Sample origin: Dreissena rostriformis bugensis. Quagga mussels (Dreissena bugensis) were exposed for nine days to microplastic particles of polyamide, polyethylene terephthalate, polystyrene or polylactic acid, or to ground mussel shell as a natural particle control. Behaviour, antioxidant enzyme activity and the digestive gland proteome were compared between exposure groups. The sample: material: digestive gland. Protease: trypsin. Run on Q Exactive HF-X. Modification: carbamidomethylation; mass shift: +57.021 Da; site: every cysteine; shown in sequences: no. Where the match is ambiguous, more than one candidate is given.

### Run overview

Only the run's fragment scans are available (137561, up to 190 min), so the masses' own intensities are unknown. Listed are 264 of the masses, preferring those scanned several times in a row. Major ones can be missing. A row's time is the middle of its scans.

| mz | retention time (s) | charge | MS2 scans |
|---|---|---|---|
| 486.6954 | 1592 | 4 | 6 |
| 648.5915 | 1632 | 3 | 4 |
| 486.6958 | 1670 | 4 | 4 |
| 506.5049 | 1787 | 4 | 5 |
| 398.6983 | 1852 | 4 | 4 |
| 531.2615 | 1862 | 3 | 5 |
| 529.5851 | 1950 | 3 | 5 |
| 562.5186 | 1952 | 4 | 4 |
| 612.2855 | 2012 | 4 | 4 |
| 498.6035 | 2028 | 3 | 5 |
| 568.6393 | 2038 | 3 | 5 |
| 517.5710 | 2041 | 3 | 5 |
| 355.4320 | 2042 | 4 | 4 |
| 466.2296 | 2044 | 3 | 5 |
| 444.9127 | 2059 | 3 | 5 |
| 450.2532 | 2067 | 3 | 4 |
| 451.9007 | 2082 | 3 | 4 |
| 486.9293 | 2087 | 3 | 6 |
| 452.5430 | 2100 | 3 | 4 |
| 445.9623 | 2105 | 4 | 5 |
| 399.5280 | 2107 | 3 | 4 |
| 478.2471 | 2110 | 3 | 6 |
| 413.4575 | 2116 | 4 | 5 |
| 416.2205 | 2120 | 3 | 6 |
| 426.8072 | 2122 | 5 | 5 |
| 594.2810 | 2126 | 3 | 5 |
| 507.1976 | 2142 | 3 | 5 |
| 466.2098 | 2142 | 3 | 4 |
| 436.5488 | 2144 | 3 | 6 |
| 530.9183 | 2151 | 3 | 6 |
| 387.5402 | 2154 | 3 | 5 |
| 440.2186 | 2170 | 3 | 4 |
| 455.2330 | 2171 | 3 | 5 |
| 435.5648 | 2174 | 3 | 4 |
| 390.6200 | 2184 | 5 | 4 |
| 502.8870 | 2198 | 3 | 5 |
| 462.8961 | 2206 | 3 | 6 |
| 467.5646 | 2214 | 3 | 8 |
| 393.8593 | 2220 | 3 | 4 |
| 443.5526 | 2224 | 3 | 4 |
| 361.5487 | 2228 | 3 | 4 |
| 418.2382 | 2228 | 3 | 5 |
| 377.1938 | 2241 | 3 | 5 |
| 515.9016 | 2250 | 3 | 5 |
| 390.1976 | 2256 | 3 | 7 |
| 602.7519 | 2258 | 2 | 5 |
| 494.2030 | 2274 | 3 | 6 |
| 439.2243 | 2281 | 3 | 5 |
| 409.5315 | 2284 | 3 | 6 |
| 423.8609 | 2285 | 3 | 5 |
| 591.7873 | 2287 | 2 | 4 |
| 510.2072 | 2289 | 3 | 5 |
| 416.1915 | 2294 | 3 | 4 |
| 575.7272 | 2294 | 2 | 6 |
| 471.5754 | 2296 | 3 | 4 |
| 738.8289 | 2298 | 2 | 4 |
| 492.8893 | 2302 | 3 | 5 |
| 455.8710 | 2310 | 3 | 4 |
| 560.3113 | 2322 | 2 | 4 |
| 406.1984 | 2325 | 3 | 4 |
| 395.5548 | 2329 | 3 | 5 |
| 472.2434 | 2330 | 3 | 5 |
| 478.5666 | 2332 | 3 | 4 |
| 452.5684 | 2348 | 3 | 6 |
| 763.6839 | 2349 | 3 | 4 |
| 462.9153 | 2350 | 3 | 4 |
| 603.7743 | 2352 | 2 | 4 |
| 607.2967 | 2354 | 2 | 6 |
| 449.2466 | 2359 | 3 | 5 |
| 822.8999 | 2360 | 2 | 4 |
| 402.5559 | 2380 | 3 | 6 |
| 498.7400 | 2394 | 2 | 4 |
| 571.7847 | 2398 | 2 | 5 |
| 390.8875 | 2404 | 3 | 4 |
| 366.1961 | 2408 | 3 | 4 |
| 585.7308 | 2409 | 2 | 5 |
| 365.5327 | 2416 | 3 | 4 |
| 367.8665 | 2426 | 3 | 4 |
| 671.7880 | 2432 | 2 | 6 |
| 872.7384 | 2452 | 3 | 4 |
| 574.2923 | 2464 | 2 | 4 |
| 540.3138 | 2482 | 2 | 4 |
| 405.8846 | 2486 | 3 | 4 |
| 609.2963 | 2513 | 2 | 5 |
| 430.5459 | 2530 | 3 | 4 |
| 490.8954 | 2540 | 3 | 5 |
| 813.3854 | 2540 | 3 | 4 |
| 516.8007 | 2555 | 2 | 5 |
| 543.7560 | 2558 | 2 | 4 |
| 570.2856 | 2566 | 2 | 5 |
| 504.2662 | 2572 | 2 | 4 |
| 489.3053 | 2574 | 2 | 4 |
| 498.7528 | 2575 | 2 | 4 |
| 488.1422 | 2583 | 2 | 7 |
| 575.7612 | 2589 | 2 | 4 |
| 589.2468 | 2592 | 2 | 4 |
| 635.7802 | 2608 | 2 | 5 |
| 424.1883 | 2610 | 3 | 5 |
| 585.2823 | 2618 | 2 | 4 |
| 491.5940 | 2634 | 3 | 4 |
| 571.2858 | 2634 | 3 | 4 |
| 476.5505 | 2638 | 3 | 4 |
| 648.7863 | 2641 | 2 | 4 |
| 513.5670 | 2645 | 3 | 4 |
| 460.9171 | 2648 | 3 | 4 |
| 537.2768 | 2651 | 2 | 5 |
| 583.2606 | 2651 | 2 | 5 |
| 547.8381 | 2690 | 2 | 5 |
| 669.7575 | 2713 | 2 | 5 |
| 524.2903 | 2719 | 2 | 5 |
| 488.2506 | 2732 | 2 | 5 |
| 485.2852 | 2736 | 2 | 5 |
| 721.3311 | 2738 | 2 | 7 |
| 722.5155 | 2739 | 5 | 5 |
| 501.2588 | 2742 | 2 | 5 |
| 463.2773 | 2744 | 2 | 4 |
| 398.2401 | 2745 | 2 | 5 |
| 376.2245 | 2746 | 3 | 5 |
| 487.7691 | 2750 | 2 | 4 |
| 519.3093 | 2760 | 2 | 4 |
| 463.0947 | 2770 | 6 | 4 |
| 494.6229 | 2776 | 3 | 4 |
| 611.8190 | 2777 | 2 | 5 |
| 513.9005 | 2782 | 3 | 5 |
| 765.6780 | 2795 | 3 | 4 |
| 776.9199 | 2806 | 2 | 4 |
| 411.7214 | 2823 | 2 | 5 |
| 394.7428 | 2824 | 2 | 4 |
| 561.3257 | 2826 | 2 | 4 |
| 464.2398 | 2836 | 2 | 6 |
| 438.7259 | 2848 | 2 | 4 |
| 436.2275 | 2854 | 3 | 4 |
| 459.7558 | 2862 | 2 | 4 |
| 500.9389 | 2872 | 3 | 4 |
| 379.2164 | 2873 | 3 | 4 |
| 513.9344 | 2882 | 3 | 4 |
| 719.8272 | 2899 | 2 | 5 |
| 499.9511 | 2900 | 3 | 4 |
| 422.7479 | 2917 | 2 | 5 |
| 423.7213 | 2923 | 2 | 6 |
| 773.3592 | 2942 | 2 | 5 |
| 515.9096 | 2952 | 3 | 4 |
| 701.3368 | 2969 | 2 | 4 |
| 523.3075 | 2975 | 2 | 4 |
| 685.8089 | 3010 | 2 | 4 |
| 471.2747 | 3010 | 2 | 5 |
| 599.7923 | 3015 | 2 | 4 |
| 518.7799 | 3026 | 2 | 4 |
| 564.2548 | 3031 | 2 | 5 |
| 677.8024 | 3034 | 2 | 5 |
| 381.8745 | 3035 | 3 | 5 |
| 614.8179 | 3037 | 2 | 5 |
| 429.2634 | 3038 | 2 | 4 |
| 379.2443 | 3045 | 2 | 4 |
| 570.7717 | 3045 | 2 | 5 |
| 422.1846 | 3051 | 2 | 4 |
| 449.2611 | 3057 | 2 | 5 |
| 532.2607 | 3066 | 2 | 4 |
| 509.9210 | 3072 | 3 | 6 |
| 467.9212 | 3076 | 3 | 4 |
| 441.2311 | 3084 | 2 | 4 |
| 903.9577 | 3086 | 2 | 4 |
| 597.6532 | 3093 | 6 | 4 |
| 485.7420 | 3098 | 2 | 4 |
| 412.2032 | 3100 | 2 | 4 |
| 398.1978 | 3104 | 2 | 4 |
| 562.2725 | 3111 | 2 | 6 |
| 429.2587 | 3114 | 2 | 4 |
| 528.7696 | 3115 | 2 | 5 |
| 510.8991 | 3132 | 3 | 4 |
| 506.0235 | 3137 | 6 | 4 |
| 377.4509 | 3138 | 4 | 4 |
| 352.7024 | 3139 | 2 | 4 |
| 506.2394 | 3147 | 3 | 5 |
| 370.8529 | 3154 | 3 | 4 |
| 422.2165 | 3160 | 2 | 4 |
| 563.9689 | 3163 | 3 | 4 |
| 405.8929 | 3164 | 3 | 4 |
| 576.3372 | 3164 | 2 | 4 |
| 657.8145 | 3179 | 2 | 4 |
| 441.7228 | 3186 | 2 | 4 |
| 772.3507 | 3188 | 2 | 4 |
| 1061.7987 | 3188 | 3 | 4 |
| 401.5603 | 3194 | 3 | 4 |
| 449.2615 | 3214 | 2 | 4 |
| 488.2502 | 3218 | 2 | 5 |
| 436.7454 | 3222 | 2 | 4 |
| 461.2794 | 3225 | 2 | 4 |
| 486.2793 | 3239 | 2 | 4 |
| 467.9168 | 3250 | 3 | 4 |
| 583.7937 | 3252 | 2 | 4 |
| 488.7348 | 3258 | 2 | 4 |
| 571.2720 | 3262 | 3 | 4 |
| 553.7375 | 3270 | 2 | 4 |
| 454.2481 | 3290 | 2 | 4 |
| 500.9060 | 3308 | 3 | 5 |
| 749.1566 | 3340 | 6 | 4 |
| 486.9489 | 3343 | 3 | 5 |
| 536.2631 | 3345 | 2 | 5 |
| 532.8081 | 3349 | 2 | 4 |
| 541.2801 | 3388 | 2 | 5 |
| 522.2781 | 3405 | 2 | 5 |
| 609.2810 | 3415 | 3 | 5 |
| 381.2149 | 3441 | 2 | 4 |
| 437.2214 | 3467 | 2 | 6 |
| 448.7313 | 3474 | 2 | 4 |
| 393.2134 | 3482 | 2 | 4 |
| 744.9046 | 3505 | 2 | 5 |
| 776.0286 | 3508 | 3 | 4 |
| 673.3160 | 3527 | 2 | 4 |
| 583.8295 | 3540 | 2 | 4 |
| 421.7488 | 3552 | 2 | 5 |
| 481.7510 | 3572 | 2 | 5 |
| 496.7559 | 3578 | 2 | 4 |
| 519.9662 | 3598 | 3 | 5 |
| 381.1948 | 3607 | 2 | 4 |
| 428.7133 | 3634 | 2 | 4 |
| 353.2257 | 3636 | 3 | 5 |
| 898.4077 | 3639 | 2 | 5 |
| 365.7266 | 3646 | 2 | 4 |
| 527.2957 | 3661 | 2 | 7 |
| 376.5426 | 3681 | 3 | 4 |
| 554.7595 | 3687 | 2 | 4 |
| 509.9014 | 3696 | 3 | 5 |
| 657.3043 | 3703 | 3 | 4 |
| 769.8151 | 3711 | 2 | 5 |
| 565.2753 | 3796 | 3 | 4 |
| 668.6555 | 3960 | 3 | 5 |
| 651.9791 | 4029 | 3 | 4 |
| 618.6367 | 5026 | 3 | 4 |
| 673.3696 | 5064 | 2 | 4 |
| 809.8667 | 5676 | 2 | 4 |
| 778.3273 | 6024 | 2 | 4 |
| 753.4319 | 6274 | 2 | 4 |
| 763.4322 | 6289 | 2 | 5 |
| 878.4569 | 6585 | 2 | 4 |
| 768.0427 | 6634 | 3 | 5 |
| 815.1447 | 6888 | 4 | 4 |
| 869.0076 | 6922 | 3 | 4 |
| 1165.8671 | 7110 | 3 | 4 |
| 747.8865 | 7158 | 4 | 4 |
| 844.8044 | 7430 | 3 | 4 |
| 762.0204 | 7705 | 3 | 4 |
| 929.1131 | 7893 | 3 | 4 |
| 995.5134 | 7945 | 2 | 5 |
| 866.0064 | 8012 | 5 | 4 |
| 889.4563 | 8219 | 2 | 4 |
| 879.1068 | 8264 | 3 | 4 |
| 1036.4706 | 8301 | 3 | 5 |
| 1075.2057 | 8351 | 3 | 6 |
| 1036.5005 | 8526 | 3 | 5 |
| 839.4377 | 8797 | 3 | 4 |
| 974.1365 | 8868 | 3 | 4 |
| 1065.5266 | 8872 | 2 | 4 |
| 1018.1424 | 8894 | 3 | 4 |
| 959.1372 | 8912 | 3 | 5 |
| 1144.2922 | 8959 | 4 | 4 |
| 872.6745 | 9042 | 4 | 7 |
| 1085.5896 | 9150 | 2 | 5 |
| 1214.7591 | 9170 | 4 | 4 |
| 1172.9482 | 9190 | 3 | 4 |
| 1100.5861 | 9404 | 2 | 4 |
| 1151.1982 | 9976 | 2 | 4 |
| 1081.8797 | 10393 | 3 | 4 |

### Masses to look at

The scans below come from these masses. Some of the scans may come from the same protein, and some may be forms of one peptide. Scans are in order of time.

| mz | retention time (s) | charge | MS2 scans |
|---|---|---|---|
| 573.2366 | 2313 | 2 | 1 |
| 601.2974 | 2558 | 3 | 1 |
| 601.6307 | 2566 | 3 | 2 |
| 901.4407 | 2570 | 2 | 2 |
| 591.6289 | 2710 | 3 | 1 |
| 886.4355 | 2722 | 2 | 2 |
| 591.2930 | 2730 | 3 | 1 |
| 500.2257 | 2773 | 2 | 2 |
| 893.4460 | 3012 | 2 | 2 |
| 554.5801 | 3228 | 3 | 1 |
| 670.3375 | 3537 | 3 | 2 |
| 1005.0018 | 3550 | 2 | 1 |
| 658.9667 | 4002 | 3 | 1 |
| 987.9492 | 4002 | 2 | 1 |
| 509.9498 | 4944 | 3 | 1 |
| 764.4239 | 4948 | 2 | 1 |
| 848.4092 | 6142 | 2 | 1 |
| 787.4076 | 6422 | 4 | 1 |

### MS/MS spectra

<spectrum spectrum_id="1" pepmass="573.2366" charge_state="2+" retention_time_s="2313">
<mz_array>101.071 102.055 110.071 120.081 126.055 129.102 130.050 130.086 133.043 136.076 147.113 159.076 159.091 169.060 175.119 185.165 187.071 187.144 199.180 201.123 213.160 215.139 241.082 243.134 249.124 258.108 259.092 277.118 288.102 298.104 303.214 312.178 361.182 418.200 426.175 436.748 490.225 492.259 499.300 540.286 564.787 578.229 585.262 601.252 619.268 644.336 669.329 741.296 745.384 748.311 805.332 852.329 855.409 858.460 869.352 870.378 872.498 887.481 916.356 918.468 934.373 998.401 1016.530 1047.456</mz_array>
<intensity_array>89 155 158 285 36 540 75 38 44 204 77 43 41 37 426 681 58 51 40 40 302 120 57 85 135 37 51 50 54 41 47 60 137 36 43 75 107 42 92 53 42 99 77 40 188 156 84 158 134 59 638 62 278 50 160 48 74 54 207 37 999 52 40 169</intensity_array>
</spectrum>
What each peak is: 175.119 = y1, 418.200 = y3, 578.229 = y4, 741.296 = y5, 869.352 = y6, 998.401 = y7, 277.118 = b2, 852.329 = y6-NH3, 426.175 = y6-H2O 2+, 249.124 = a2, 101.071 = Q immonium, 102.055 = E immonium, 120.081 = F immonium, 133.043 = C(cam) immonium, 136.076 = Y immonium
Top hit: FEQYCNER (99%)

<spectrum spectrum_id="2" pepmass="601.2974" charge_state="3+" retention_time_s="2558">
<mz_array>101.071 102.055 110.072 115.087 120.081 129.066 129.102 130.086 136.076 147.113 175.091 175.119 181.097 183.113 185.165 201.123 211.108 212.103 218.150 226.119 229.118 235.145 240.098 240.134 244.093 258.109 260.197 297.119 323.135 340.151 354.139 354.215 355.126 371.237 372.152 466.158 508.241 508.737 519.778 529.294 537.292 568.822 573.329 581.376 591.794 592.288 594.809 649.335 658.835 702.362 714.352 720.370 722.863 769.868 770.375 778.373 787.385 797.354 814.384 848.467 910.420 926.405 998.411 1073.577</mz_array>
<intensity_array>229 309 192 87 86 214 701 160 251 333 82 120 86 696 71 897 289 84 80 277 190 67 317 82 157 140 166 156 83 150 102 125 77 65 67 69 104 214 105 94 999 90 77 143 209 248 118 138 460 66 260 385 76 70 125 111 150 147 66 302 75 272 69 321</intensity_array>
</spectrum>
What each peak is: 147.113 = y1, 260.197 = y2, 649.335 = y5, 720.370 = y6, 848.467 = y7, 1073.577 = y9, 537.292 = y9 2+, 594.809 = y10 2+, 658.835 = y12 2+, 722.863 = y13 2+, 787.385 = y14 2+, 229.118 = b2, 129.102 = y1-H2O, 130.086 = y1-NH3, 702.362 = y6-H2O, 714.352 = y13-NH3 2+, 778.373 = y14-H2O 2+, 211.108 = b2-H2O, 340.151 = b3-H2O, 102.055 = a1, 201.123 = a2, 129.066 = int(GA), 226.119 = int(PQ), 240.098 = int(EQ-H2O), 244.093 = int(GAD), 258.109 = int(EQ), 354.215 = int(PQK), 372.152 = int(QGAD), 101.071 = Q immonium
Top hit: EVEQGADPQKACTQLK (99%)

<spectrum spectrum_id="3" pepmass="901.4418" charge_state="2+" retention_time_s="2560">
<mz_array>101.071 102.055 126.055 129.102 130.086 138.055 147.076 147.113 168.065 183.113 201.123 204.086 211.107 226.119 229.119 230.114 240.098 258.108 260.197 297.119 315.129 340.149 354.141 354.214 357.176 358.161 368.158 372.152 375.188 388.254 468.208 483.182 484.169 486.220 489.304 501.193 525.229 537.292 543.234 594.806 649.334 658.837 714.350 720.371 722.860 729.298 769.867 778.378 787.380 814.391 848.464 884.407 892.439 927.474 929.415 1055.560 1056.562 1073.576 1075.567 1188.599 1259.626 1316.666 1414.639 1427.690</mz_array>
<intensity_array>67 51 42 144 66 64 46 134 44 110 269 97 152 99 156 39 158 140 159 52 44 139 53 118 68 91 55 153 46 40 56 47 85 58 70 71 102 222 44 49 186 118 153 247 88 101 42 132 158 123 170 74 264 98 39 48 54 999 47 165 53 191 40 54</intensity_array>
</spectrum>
Same neutral mass as scan 2, in a different charge state and at about the same time. Shared peaks include scan 2's y6, y7, y9, y9 2+, y10 2+, y12 2+, y13 2+ and y14 2+.
What each peak is: 147.113 = y1, 260.197 = y2, 388.254 = y3, 489.304 = y4, 649.334 = y5, 720.371 = y6, 848.464 = y7, 1073.576 = y9, 537.292 = y9 2+, 1188.599 = y10, 594.806 = y10 2+, 1259.626 = y11, 1316.666 = y12, 658.837 = y12 2+, 722.860 = y13 2+, 787.380 = y14 2+, 229.119 = b2, 358.161 = b3, 486.220 = b4, 543.234 = b5, 729.298 = b7, 1414.639 = b13, 129.102 = y1-H2O, 130.086 = y1-NH3, 1055.560 = y9-H2O, 1056.562 = y9-NH3, 1427.690 = y13-NH3, 714.350 = y13-NH3 2+, 778.378 = y14-H2O 2+, 211.107 = b2-H2O, 340.149 = b3-H2O, 468.208 = b4-H2O, 525.229 = b5-H2O, 102.055 = a1, 201.123 = a2, 892.439 = prec-H2O 2+, 226.119 = int(PQ), 230.114 = int(TQ), 240.098 = int(EQ-H2O), 258.108 = int(EQ), 297.119 = int(EQG-H2O), 315.129 = int(EQG), 354.214 = int(PQK), 357.176 = int(VEQ), 372.152 = int(QGAD), 101.071 = Q immonium
Top hit: EVEQGADPQKACTQLK (99%)

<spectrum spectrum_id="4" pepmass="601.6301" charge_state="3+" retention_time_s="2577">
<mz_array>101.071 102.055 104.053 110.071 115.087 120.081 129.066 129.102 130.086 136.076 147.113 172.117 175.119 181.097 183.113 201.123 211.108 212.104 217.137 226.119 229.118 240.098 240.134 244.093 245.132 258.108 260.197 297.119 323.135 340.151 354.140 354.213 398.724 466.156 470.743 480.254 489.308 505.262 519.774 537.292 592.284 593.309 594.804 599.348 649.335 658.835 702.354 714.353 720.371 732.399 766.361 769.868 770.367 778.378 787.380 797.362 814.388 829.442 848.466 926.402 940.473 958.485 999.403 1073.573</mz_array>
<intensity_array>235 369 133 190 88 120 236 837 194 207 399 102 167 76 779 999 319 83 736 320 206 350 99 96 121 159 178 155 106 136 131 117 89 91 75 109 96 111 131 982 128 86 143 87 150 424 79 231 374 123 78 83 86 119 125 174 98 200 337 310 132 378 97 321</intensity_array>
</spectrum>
What each peak is: 147.113 = y1, 260.197 = y2, 489.308 = y4, 649.335 = y5, 720.371 = y6, 848.466 = y7, 1073.573 = y9, 537.292 = y9 2+, 594.804 = y10 2+, 658.835 = y12 2+, 787.380 = y14 2+, 229.118 = b2, 129.102 = y1-H2O, 130.086 = y1-NH3, 702.354 = y6-H2O, 480.254 = y8-NH3 2+, 714.353 = y13-NH3 2+, 778.378 = y14-H2O 2+, 211.108 = b2-H2O, 340.151 = b3-H2O, 102.055 = a1, 201.123 = a2, 129.066 = int(GA), 226.119 = int(PQ), 240.098 = int(EQ-H2O), 244.093 = int(GAD), 258.108 = int(EQ), 354.213 = int(PQK), 101.071 = Q immonium
Top hit: EVEQGADPQKACTQLK picked at isotope +1 (99%)

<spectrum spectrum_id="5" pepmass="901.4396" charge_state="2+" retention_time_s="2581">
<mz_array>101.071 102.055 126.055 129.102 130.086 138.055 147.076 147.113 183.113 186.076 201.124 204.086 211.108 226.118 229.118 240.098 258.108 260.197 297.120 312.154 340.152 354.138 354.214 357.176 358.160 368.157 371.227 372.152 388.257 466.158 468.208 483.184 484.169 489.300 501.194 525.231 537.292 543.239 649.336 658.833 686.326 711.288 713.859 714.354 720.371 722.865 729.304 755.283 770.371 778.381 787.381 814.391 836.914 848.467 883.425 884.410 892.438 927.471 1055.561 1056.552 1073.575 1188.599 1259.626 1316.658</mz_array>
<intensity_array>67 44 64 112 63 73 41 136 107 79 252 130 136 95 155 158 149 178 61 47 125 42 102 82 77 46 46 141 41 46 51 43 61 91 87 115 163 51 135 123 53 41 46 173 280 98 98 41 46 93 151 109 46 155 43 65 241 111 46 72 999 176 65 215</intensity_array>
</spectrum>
Same precursor as scan 3 and at about the same time. The peaks in common include that scan's y9, y9 2+, y10, y11, y12, y12 2+, y13 2+ and y14 2+.
What each peak is: 147.113 = y1, 260.197 = y2, 388.257 = y3, 489.300 = y4, 649.336 = y5, 720.371 = y6, 848.467 = y7, 1073.575 = y9, 537.292 = y9 2+, 1188.599 = y10, 1259.626 = y11, 1316.658 = y12, 658.833 = y12 2+, 722.865 = y13 2+, 787.381 = y14 2+, 836.914 = y15 2+, 229.118 = b2, 358.160 = b3, 543.239 = b5, 729.304 = b7, 129.102 = y1-H2O, 130.086 = y1-NH3, 371.227 = y3-NH3, 1055.561 = y9-H2O, 1056.552 = y9-NH3, 713.859 = y13-H2O 2+, 714.354 = y13-NH3 2+, 778.381 = y14-H2O 2+, 211.108 = b2-H2O, 340.152 = b3-H2O, 468.208 = b4-H2O, 525.231 = b5-H2O, 711.288 = b7-H2O, 102.055 = a1, 201.124 = a2, 892.438 = prec-H2O 2+, 226.118 = int(PQ), 240.098 = int(EQ-H2O), 258.108 = int(EQ), 354.214 = int(PQK), 357.176 = int(VEQ), 372.152 = int(QGAD), 686.326 = int(PQKACT), 101.071 = Q immonium
Top hit: EVEQGADPQKACTQLK (99%)

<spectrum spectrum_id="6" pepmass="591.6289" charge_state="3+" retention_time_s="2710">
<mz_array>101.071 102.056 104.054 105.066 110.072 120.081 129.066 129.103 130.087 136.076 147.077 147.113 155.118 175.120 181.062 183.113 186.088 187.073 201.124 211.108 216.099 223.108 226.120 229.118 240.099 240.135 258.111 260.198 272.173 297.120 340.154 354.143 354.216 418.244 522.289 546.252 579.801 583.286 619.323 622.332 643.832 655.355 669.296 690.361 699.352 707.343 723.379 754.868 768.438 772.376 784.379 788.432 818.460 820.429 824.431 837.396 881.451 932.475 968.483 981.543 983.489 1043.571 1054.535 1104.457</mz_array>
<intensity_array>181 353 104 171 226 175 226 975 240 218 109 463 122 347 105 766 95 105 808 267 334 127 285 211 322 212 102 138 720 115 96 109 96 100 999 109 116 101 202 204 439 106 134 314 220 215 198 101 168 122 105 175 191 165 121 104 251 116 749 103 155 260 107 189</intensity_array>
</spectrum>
What each peak is: 147.113 = y1, 260.198 = y2, 619.323 = y5, 690.361 = y6, 818.460 = y7, 1043.571 = y9, 522.289 = y9 2+, 579.801 = y10 2+, 643.832 = y12 2+, 772.376 = y14 2+, 229.118 = b2, 129.103 = y1-H2O, 130.087 = y1-NH3, 699.352 = y13-NH3 2+, 211.108 = b2-H2O, 340.154 = b3-H2O, 102.056 = a1, 201.124 = a2, 354.216 = int(PQK), 101.071 = Q immonium
Top hit: EVEQGADPQKACAQLK picked at isotope +1 (99%)

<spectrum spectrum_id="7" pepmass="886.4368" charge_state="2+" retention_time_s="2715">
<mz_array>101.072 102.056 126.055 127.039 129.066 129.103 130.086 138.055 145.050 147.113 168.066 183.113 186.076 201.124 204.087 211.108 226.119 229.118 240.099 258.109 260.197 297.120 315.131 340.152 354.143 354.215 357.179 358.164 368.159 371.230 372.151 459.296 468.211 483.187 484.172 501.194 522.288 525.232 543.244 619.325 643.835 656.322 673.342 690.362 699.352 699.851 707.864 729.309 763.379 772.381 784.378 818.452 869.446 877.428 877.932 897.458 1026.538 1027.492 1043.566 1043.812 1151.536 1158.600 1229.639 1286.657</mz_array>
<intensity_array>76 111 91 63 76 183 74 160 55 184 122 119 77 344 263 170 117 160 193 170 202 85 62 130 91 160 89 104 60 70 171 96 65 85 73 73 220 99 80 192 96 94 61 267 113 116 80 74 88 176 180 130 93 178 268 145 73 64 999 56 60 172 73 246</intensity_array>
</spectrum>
What each peak is: 147.113 = y1, 260.197 = y2, 459.296 = y4, 619.325 = y5, 690.362 = y6, 818.452 = y7, 1043.566 = y9, 522.288 = y9 2+, 1158.600 = y10, 1229.639 = y11, 1286.657 = y12, 643.835 = y12 2+, 707.864 = y13 2+, 772.381 = y14 2+, 229.118 = b2, 358.164 = b3, 543.244 = b5, 729.309 = b7, 129.103 = y1-H2O, 130.086 = y1-NH3, 371.230 = y3-NH3, 673.342 = y6-NH3, 1026.538 = y9-NH3, 699.352 = y13-NH3 2+, 763.379 = y14-H2O 2+, 211.108 = b2-H2O, 340.152 = b3-H2O, 468.211 = b4-H2O, 525.232 = b5-H2O, 102.056 = a1, 201.124 = a2, 877.428 = prec-H2O 2+, 877.932 = prec-NH3 2+, 129.066 = int(GA), 226.119 = int(PQ), 240.099 = int(EQ-H2O), 258.109 = int(EQ), 297.120 = int(EQG-H2O), 315.131 = int(EQG), 354.215 = int(PQK), 357.179 = int(VEQ), 372.151 = int(QGAD), 656.322 = int(PQKACA), 101.072 = Q immonium, 699.851 = y13-NH3 2+ 13C
Top hit: EVEQGADPQKACAQLK (99%)

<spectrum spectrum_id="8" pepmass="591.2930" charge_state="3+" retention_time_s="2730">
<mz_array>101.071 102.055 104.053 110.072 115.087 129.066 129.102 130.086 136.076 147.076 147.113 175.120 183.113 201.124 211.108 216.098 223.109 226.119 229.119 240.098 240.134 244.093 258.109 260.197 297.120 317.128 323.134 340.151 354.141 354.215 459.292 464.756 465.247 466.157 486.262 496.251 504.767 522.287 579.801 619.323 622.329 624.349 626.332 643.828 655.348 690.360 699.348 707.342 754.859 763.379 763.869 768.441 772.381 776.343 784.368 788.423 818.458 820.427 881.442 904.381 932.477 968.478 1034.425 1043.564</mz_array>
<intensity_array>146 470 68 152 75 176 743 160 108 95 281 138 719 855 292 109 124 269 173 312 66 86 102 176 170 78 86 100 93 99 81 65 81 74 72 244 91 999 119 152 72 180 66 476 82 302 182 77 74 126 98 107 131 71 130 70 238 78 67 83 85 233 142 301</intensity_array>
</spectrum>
Same neutral mass as scan 7, at another charge and at about the same time. The peaks in common include that scan's y4, y5, y6, y7, y9, y9 2+, y12 2+ and y14 2+.
What each peak is: 147.113 = y1, 260.197 = y2, 459.292 = y4, 619.323 = y5, 690.360 = y6, 818.458 = y7, 1043.564 = y9, 522.287 = y9 2+, 579.801 = y10 2+, 643.828 = y12 2+, 772.381 = y14 2+, 229.119 = b2, 129.102 = y1-H2O, 130.086 = y1-NH3, 465.247 = y8-NH3 2+, 699.348 = y13-NH3 2+, 763.379 = y14-H2O 2+, 763.869 = y14-NH3 2+, 211.108 = b2-H2O, 340.151 = b3-H2O, 102.055 = a1, 201.124 = a2, 129.066 = int(GA), 226.119 = int(PQ), 240.098 = int(EQ-H2O), 244.093 = int(GAD), 258.109 = int(EQ), 354.215 = int(PQK), 101.071 = Q immonium
Top hit: EVEQGADPQKACAQLK (99%)

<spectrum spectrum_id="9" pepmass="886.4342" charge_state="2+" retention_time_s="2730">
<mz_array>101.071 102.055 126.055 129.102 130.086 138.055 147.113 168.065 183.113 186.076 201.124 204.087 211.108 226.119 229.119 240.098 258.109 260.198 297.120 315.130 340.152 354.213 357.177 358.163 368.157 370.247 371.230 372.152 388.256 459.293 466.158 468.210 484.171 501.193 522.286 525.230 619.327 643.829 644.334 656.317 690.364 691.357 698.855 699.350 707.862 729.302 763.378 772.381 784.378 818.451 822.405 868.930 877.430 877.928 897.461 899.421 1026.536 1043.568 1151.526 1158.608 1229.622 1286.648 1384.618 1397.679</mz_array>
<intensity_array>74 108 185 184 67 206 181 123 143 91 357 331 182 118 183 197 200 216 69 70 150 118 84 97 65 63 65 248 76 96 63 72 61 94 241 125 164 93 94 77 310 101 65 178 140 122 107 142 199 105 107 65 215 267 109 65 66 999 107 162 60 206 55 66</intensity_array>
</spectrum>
Same neutral mass as scan 8, at another charge and at about the same time. Shared peaks include that scan's y4, y5, y6, y7, y9, y9 2+, y12 2+ and y14 2+.
What each peak is: 147.113 = y1, 260.198 = y2, 388.256 = y3, 459.293 = y4, 619.327 = y5, 690.364 = y6, 818.451 = y7, 1043.568 = y9, 522.286 = y9 2+, 1158.608 = y10, 1229.622 = y11, 1286.648 = y12, 643.829 = y12 2+, 707.862 = y13 2+, 772.381 = y14 2+, 229.119 = b2, 358.163 = b3, 729.302 = b7, 1384.618 = b13, 129.102 = y1-H2O, 130.086 = y1-NH3, 370.247 = y3-H2O, 371.230 = y3-NH3, 1026.536 = y9-NH3, 1397.679 = y13-NH3, 698.855 = y13-H2O 2+, 699.350 = y13-NH3 2+, 763.378 = y14-H2O 2+, 211.108 = b2-H2O, 340.152 = b3-H2O, 468.210 = b4-H2O, 525.230 = b5-H2O, 102.055 = a1, 201.124 = a2, 877.430 = prec-H2O 2+, 877.928 = prec-NH3 2+, 226.119 = int(PQ), 240.098 = int(EQ-H2O), 258.109 = int(EQ), 297.120 = int(EQG-H2O), 315.130 = int(EQG), 354.213 = int(PQK), 357.177 = int(VEQ), 372.152 = int(QGAD), 656.317 = int(PQKACA), 101.071 = Q immonium, 644.334 = y12 2+ 13C
Top hit: EVEQGADPQKACAQLK (99%)

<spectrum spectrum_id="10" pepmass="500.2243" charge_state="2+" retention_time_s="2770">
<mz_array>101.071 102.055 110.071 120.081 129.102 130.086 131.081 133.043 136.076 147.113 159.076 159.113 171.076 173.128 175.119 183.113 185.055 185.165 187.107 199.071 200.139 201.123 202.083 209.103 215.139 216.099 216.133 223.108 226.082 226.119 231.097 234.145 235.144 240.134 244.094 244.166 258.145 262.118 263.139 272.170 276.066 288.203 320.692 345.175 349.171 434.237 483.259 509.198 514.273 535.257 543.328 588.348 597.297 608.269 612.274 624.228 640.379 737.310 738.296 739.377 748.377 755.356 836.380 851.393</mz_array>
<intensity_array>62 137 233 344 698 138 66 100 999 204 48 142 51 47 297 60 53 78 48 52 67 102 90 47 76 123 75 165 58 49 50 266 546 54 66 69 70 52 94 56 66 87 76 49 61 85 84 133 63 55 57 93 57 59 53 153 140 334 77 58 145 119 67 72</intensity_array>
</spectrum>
What each peak is: 147.113 = y1, 234.145 = y2, 349.171 = y3, 509.198 = y4, 624.228 = y5, 737.310 = y6, 836.380 = y7, 263.139 = b2, 129.102 = y1-H2O, 130.086 = y1-NH3, 216.133 = y2-H2O, 235.144 = a2, 133.043 = C(cam) immonium, 136.076 = Y immonium
Top hit: YVIDCDSK (99%)

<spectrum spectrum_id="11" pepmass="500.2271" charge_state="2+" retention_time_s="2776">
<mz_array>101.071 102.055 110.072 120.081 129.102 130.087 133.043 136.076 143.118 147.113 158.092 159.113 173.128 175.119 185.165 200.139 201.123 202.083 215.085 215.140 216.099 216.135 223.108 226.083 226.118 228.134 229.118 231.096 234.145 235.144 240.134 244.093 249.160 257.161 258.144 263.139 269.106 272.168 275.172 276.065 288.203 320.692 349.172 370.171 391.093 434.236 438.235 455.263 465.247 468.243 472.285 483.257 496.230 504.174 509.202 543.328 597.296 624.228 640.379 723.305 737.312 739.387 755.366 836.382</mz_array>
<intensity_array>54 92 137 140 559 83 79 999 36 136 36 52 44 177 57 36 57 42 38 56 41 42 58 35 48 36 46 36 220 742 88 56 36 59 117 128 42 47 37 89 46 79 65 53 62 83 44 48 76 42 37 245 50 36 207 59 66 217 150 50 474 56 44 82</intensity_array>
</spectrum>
Same precursor as scan 10 and at about the same time. Recurring here: scan 10's b2, y1, y2, y3, y4, y5, y6 and y7.
What each peak is: 147.113 = y1, 234.145 = y2, 349.172 = y3, 509.202 = y4, 624.228 = y5, 737.312 = y6, 836.382 = y7, 263.139 = b2, 129.102 = y1-H2O, 130.087 = y1-NH3, 216.135 = y2-H2O, 235.144 = a2, 201.123 = int(ID-CO), 229.118 = int(ID), 276.065 = int(DC), 391.093 = int(DCD), 504.174 = int(IDCD), 133.043 = C(cam) immonium, 136.076 = Y immonium
Top hit: YVIDCDSK (99%)

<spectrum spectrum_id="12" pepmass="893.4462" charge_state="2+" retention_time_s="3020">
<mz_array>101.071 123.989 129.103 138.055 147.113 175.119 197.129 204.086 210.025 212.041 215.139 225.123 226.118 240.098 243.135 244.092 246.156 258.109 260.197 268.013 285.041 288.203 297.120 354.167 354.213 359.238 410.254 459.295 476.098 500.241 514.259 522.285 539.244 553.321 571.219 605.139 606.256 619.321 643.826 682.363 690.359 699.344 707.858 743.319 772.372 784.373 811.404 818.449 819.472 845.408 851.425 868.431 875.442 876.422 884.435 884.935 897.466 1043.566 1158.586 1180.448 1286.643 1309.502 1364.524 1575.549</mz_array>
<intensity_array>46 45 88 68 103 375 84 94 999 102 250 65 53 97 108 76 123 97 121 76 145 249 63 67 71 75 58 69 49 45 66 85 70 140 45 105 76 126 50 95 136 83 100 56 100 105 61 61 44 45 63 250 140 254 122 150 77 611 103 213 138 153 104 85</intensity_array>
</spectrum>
Compared with scan 7, this peptide measures about 14.02 Da heavier. The peaks in common include that scan's y7, y9, y9 2+, y10, y12, y12 2+, y13 2+ and y14 2+. Moved by the same mass: that scan's b2 to 243.135, b7 to 743.319.
What each peak is: 147.113 = y1, 260.197 = y2, 459.295 = y4, 619.321 = y5, 690.359 = y6, 818.449 = y7, 1043.566 = y9, 522.285 = y9 2+, 1158.586 = y10, 1286.643 = y12, 643.826 = y12 2+, 707.858 = y13 2+, 772.372 = y14 2+, 243.135 = b2, 500.241 = b4, 743.319 = b7, 129.103 = y1-H2O, 699.344 = y13-NH3 2+, 225.123 = b2-H2O, 354.167 = b3-H2O, 539.244 = b5-H2O, 215.139 = a2, 884.435 = prec-H2O 2+, 884.935 = prec-NH3 2+, 244.092 = int(GAD), 354.213 = int(PQK), 101.071 = Q immonium
Top hit: E[Methyl]VEQGADPQKACAQLK (90%)

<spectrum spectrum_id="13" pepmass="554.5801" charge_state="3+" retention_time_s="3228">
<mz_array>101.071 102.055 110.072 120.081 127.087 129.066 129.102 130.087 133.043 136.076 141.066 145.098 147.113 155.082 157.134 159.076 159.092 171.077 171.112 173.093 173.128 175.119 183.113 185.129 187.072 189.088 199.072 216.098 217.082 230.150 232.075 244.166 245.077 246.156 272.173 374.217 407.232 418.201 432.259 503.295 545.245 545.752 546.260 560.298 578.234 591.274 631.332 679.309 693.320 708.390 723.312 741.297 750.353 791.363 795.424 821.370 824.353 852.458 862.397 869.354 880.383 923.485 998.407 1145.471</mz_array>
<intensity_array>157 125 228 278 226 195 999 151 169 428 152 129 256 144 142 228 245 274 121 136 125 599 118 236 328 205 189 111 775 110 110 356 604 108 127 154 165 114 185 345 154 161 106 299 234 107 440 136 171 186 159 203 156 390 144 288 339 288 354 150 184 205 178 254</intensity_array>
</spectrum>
Compared with scan 1, the neutral mass is about 516.26 Da heavier. The peaks in common include that scan's y1, y3, y4, y5, y6 and y7.
What each peak is: 175.119 = y1, 418.201 = y3, 578.234 = y4, 741.297 = y5, 869.354 = y6, 998.407 = y7, 1145.471 = y8, 217.082 = b2, 199.072 = b2-H2O, 189.088 = a2, 101.071 = Q immonium, 102.055 = E immonium, 120.081 = F immonium, 133.043 = C(cam) immonium, 136.076 = Y immonium
Top hit: TDATKFEQYCNER (99%)

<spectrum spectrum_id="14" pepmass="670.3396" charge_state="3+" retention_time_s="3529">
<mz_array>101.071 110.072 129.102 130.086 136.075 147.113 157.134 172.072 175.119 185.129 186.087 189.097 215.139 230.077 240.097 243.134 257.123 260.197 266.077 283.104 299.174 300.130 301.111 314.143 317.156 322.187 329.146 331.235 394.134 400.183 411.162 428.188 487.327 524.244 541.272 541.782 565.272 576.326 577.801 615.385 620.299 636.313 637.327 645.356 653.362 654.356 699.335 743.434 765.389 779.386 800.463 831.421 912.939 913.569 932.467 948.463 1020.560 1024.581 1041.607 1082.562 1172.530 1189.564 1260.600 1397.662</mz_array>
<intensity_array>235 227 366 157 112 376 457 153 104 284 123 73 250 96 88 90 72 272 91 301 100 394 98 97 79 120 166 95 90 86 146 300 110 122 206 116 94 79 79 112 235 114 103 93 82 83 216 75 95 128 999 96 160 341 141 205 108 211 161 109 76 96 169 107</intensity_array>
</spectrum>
What each peak is: 147.113 = y1, 260.197 = y2, 331.235 = y3, 645.356 = y6, 932.467 = y9, 1189.564 = y11, 1260.600 = y12, 1397.662 = y13, 699.335 = y13 2+, 912.939 = y17 2+, 948.463 = y18 2+, 185.129 = b2, 299.174 = b3, 129.102 = y1-H2O, 130.086 = y1-NH3, 1172.530 = y11-NH3, 157.134 = a2, 329.146 = int(NDV), 400.183 = int(ANDV), 101.071 = Q immonium, 110.072 = H immonium
Top hit: IANDVVHAQESGE[Methyl]NAEAIK (45%); IANDVVHAQE[Methyl]SGENAEAIK (15%); anything else (40%)
Positional isomers that this scan does not fully resolve.

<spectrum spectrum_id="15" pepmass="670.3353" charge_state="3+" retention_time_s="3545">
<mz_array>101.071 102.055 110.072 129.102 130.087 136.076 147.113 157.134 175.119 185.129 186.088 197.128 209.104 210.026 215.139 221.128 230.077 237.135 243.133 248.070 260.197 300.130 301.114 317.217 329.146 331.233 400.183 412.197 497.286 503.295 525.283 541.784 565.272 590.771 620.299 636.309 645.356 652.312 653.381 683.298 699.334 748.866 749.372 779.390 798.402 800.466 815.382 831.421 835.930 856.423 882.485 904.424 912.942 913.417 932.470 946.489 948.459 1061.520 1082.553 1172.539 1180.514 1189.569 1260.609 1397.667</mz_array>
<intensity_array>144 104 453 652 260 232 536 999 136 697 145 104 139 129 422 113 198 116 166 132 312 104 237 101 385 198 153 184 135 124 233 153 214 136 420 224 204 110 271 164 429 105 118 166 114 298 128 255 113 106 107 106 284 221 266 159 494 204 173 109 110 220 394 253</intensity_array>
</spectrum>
What each peak is: 147.113 = y1, 260.197 = y2, 331.233 = y3, 645.356 = y6, 932.470 = y9, 1061.520 = y10, 1189.569 = y11, 1260.609 = y12, 1397.667 = y13, 699.334 = y13 2+, 748.866 = y14 2+, 798.402 = y15 2+, 912.942 = y17 2+, 948.459 = y18 2+, 185.129 = b2, 129.102 = y1-H2O, 130.087 = y1-NH3, 1172.539 = y11-NH3, 904.424 = y17-NH3 2+, 157.134 = a2, 186.088 = int(AN), 209.104 = int(HA), 230.077 = int(ND), 237.135 = int(VH), 301.114 = int(AND), 329.146 = int(NDV), 400.183 = int(ANDV), 101.071 = Q immonium, 102.055 = E immonium, 110.072 = H immonium, 749.372 = y14 2+ 13C
Top hit: IANDVVHAQESGE[Methyl]NAEAIK (30%); IANDVVHAQE[Methyl]SGENAEAIK (25%); anything else (45%)
Positional isomers that this scan does not fully resolve.

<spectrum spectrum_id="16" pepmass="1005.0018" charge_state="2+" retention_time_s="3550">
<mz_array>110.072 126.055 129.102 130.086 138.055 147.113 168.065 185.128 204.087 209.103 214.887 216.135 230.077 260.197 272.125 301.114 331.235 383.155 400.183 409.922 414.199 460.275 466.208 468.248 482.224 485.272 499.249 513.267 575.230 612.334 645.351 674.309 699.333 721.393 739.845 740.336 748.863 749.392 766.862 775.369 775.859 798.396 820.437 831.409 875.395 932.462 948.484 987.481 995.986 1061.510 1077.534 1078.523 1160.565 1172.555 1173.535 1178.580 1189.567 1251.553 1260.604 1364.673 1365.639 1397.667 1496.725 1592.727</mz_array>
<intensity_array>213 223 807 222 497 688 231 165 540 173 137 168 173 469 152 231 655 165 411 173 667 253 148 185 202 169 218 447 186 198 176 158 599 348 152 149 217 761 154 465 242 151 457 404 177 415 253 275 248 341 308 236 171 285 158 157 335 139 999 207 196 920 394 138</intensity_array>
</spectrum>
What each peak is: no assignments
Top hit: no reliable match

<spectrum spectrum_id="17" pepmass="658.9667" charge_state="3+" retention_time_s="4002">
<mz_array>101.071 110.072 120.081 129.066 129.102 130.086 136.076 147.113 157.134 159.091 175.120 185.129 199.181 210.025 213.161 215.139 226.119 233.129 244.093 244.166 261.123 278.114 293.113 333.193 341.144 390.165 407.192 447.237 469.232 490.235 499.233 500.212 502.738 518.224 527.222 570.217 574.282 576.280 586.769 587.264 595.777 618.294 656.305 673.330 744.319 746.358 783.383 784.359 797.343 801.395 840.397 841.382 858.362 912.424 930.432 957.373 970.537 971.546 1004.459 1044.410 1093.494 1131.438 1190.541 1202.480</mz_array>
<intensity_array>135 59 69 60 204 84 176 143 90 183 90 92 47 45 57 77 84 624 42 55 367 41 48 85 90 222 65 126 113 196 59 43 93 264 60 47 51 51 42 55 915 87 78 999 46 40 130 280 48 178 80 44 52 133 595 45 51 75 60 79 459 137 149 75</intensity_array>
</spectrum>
What each peak is: 175.120 = y1, 490.235 = y6, 618.294 = y7, 746.358 = y8, 744.319 = y14-H2O 2+, 199.181 = a2, 101.071 = Q immonium, 159.091 = W immonium
Top hit: ILNEWESNDQQQGSGGGR (60%); anything else (40%)
Probably co-isolated: GAPYEQPENWK [z=2] - 129.066 = b2, 147.113 = y1, 226.119 = b3, 333.193 = y2, 447.237 = y3, 518.224 = b5, 576.280 = y4, 673.330 = y5, 930.432 = y7, 1093.494 = y8, 1190.541 = y9

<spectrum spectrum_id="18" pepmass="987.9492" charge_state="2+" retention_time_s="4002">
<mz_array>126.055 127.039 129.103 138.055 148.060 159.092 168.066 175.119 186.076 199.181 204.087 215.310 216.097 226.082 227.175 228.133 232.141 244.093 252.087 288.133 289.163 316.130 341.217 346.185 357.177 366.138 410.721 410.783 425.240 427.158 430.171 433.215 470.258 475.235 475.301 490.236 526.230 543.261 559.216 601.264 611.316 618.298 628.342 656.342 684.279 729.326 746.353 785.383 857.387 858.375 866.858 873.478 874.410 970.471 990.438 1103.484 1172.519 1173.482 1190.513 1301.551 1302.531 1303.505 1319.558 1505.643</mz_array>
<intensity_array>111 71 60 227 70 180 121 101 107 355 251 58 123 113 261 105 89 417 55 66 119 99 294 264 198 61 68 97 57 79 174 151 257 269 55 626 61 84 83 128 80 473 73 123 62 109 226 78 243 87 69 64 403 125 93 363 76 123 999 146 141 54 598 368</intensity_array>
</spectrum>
What each peak is: 175.119 = y1, 232.141 = y2, 289.163 = y3, 346.185 = y4, 433.215 = y5, 490.236 = y6, 618.298 = y7, 746.353 = y8, 874.410 = y9, 1103.484 = y11, 1190.513 = y12, 1319.558 = y13, 1505.643 = y14, 227.175 = b2, 341.217 = b3, 470.258 = b4, 656.342 = b5, 785.383 = b6, 601.264 = y7-NH3, 729.326 = y8-NH3, 857.387 = y9-NH3, 1173.482 = y12-NH3, 1301.551 = y13-H2O, 1302.531 = y13-NH3, 199.181 = a2, 628.342 = a5, 216.097 = int(NE-CO), 226.082 = int(NE-H2O), 228.133 = int(LN), 244.093 = int(NE), 288.133 = int(EW-CO), 316.130 = int(EW), 357.177 = int(LNE), 430.171 = int(NEW), 559.216 = int(NEWE), 159.092 = W immonium
Top hit: ILNEWESNDQQQGSGGGR (99%)

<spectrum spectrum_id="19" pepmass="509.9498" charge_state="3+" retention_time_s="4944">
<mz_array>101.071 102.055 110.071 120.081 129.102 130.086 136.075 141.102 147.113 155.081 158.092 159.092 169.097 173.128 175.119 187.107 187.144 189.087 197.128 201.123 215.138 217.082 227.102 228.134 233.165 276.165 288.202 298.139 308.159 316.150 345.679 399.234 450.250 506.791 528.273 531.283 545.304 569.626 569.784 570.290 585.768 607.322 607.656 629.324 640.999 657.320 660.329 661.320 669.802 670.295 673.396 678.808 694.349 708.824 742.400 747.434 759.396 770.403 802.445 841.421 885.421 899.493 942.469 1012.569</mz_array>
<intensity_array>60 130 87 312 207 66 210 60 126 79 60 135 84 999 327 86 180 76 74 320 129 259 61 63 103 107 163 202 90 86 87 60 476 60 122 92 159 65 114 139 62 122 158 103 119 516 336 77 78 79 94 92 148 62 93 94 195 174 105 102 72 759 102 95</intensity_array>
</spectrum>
What each peak is: 175.119 = y1, 673.396 = y5, 802.445 = y6, 899.493 = y7, 450.250 = y7 2+, 1012.569 = y8, 506.791 = y8 2+, 201.123 = b2, 158.092 = y1-NH3, 173.128 = a2, 298.139 = int(VSE-H2O), 316.150 = int(VSE), 101.071 = Q immonium, 102.055 = E immonium
Top hit: SIVSELPEQLKER (99%)

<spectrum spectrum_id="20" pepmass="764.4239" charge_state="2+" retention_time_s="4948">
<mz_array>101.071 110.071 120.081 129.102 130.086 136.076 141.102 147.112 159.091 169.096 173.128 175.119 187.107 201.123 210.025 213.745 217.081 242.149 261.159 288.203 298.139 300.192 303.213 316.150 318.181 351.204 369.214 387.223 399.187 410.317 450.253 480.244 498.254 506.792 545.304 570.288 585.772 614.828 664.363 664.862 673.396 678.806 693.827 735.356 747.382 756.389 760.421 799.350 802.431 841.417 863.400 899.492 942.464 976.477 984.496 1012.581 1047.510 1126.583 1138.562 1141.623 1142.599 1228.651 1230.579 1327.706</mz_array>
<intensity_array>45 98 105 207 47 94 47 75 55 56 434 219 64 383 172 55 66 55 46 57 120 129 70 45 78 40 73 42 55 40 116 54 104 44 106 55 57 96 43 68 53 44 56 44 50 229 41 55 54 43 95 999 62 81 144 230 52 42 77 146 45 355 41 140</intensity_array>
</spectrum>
The same neutral mass as scan 19, in a different charge state and at about the same time. Shared peaks include that scan's b2, y1, y5, y6, y7, y7 2+, y8 and y8 2+.
What each peak is: 175.119 = y1, 673.396 = y5, 802.431 = y6, 899.492 = y7, 450.253 = y7 2+, 1012.581 = y8, 506.792 = y8 2+, 1141.623 = y9, 1228.651 = y10, 614.828 = y10 2+, 1327.706 = y11, 664.363 = y11 2+, 201.123 = b2, 300.192 = b3, 387.223 = b4, 369.214 = b4-H2O, 498.254 = b5-H2O, 173.128 = a2, 169.096 = int(VS-H2O), 187.107 = int(VS), 217.081 = int(SE), 242.149 = int(QL), 298.139 = int(VSE-H2O), 316.150 = int(VSE), 101.071 = Q immonium, 664.862 = y11 2+ 13C
Top hit: SIVSELPEQLKER (99%)

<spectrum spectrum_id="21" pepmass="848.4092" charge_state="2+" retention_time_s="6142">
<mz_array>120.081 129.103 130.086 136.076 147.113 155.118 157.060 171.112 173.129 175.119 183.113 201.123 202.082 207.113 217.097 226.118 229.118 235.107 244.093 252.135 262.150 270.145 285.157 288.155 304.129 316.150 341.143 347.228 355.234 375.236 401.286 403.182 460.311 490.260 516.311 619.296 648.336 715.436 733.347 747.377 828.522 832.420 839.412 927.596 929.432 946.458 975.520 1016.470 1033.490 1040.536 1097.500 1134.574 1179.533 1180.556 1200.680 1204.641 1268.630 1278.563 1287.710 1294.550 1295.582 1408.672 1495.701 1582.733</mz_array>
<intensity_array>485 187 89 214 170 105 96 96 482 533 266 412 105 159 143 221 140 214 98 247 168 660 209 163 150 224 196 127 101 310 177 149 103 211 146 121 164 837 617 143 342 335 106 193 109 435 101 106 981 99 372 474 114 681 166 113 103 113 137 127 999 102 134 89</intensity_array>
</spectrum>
What each peak is: 175.119 = y1, 262.150 = y2, 375.236 = y3, 490.260 = y4, 733.347 = y6, 832.420 = y7, 946.458 = y8, 1033.490 = y9, 1180.556 = y10, 1295.582 = y11, 1408.672 = y12, 1495.701 = y13, 1582.733 = y14, 201.123 = b2, 288.155 = b3, 929.432 = y8-NH3, 1016.470 = y9-NH3, 1278.563 = y11-NH3, 183.113 = b2-H2O, 270.145 = b3-H2O, 173.129 = a2, 839.412 = prec-H2O 2+, 202.082 = int(SN), 207.113 = int(FS-CO), 217.097 = int(FS-H2O), 229.118 = int(ID), 235.107 = int(FS), 244.093 = int(NE), 316.150 = int(SID), 403.182 = int(SSID), 120.081 = F immonium
Top hit: ISSIDFSNVNEDLSR (99%)

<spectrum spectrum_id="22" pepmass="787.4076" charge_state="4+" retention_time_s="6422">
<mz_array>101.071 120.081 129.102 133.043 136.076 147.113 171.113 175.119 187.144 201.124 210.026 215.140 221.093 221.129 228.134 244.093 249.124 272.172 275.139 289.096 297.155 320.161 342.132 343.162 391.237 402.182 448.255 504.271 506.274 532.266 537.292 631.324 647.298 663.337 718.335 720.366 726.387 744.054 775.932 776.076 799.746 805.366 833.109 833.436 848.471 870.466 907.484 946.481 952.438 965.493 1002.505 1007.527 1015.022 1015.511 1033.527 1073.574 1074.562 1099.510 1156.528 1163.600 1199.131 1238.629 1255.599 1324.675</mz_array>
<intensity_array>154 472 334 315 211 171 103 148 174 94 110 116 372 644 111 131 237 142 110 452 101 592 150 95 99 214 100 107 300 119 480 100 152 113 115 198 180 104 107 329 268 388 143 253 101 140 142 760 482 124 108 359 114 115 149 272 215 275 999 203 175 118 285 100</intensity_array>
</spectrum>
What each peak is: 147.113 = y1, 720.366 = y6, 848.471 = y7, 1073.574 = y9, 537.292 = y9 2+, 965.493 = y17 2+, 1015.022 = y18 2+, 1163.600 = y21 2+, 776.076 = y21 3+, 1199.131 = y22 2+, 799.746 = y22 3+, 870.466 = y24 3+, 1015.511 = y27 3+, 249.124 = b2, 833.109 = b23 3+, 129.102 = y1-H2O, 631.324 = y5-H2O, 221.129 = a2, 244.093 = int(GAD), 402.182 = int(CQL), 101.071 = Q immonium, 120.081 = F immonium, 133.043 = C(cam) immonium, 833.436 = b23 3+ 13C
Top hit: TFCQLVAPTVVKEVEQGADPQKACTQLK picked at isotope +1 (90%)

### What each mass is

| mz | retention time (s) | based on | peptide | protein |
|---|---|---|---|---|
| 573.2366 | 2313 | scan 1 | FEQYCNER | Serine/threonine-protein phosphatase 6 regulatory subunit 3 (A0A9D4N859) |
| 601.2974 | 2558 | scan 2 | EVEQGADPQKACTQLK | Saposin B-type domain-containing protein (A0A9D4LS46) |
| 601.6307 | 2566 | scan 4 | EVEQGADPQKACTQLK picked at isotope +1 | Saposin B-type domain-containing protein (A0A9D4LS46) |
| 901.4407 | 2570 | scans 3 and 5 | EVEQGADPQKACTQLK | Saposin B-type domain-containing protein (A0A9D4LS46) |
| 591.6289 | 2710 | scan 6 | EVEQGADPQKACAQLK picked at isotope +1 | Saposin B-type domain-containing protein (A0A9D4LS46) |
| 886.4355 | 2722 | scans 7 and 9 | EVEQGADPQKACAQLK | Saposin B-type domain-containing protein (A0A9D4LS46) |
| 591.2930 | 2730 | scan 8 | EVEQGADPQKACAQLK | Saposin B-type domain-containing protein (A0A9D4LS46) |
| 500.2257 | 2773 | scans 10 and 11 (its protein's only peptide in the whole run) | YVIDCDSK | Potassium channel tetramerisation-type BTB domain-containing protein (A0A9D4NLB4) (rests on one peptide) |
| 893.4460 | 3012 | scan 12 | E[Methyl]VEQGADPQKACAQLK | Saposin B-type domain-containing protein (A0A9D4LS46) |
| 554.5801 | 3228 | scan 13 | TDATKFEQYCNER | Serine/threonine-protein phosphatase 6 regulatory subunit 3 (A0A9D4N859) |
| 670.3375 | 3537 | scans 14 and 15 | IANDVVHAQESGE[Methyl]NAEAIK (only a guess) | Serine/threonine-protein phosphatase 6 regulatory subunit 3 (A0A9D4N859), if the peptide is right |
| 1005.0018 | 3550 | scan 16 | unlabelled | - |
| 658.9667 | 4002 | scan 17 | ILNEWESNDQQQGSGGGR (uncertain) | Serine/threonine-protein phosphatase 6 regulatory subunit 3 (A0A9D4N859), if the peptide is right |
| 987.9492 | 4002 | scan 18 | ILNEWESNDQQQGSGGGR | Serine/threonine-protein phosphatase 6 regulatory subunit 3 (A0A9D4N859) |
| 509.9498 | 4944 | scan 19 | SIVSELPEQLKER | Serine/threonine-protein phosphatase 6 regulatory subunit 3 (A0A9D4N859) |
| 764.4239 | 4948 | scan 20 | SIVSELPEQLKER | Serine/threonine-protein phosphatase 6 regulatory subunit 3 (A0A9D4N859) |
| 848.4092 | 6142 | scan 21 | ISSIDFSNVNEDLSR | Serine/threonine-protein phosphatase 6 regulatory subunit 3 (A0A9D4N859) |
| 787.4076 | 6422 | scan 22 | TFCQLVAPTVVKEVEQGADPQKACTQLK picked at isotope +1 | Saposin B-type domain-containing protein (A0A9D4LS46) |

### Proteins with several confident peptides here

- Scans 1, 13, 18, 19, 20 and 21: 5 peptides of Serine/threonine-protein phosphatase 6 regulatory subunit 3 (DPMN_013024, A0A9D4N859, Dreissena polymorpha). These scans cover residues 142-159, 189-201 and 291-318 of its 759 residues. Scans 14, 15 and 17 may belong here too.
- Scans 2, 3, 4, 5, 6, 7, 8, 9, 12 and 22: 3 peptides of Saposin B-type domain-containing protein (DPMN_024834, A0A9D4LS46, Dreissena polymorpha). These scans cover residues 77-92 and 241-268 of its 406 residues.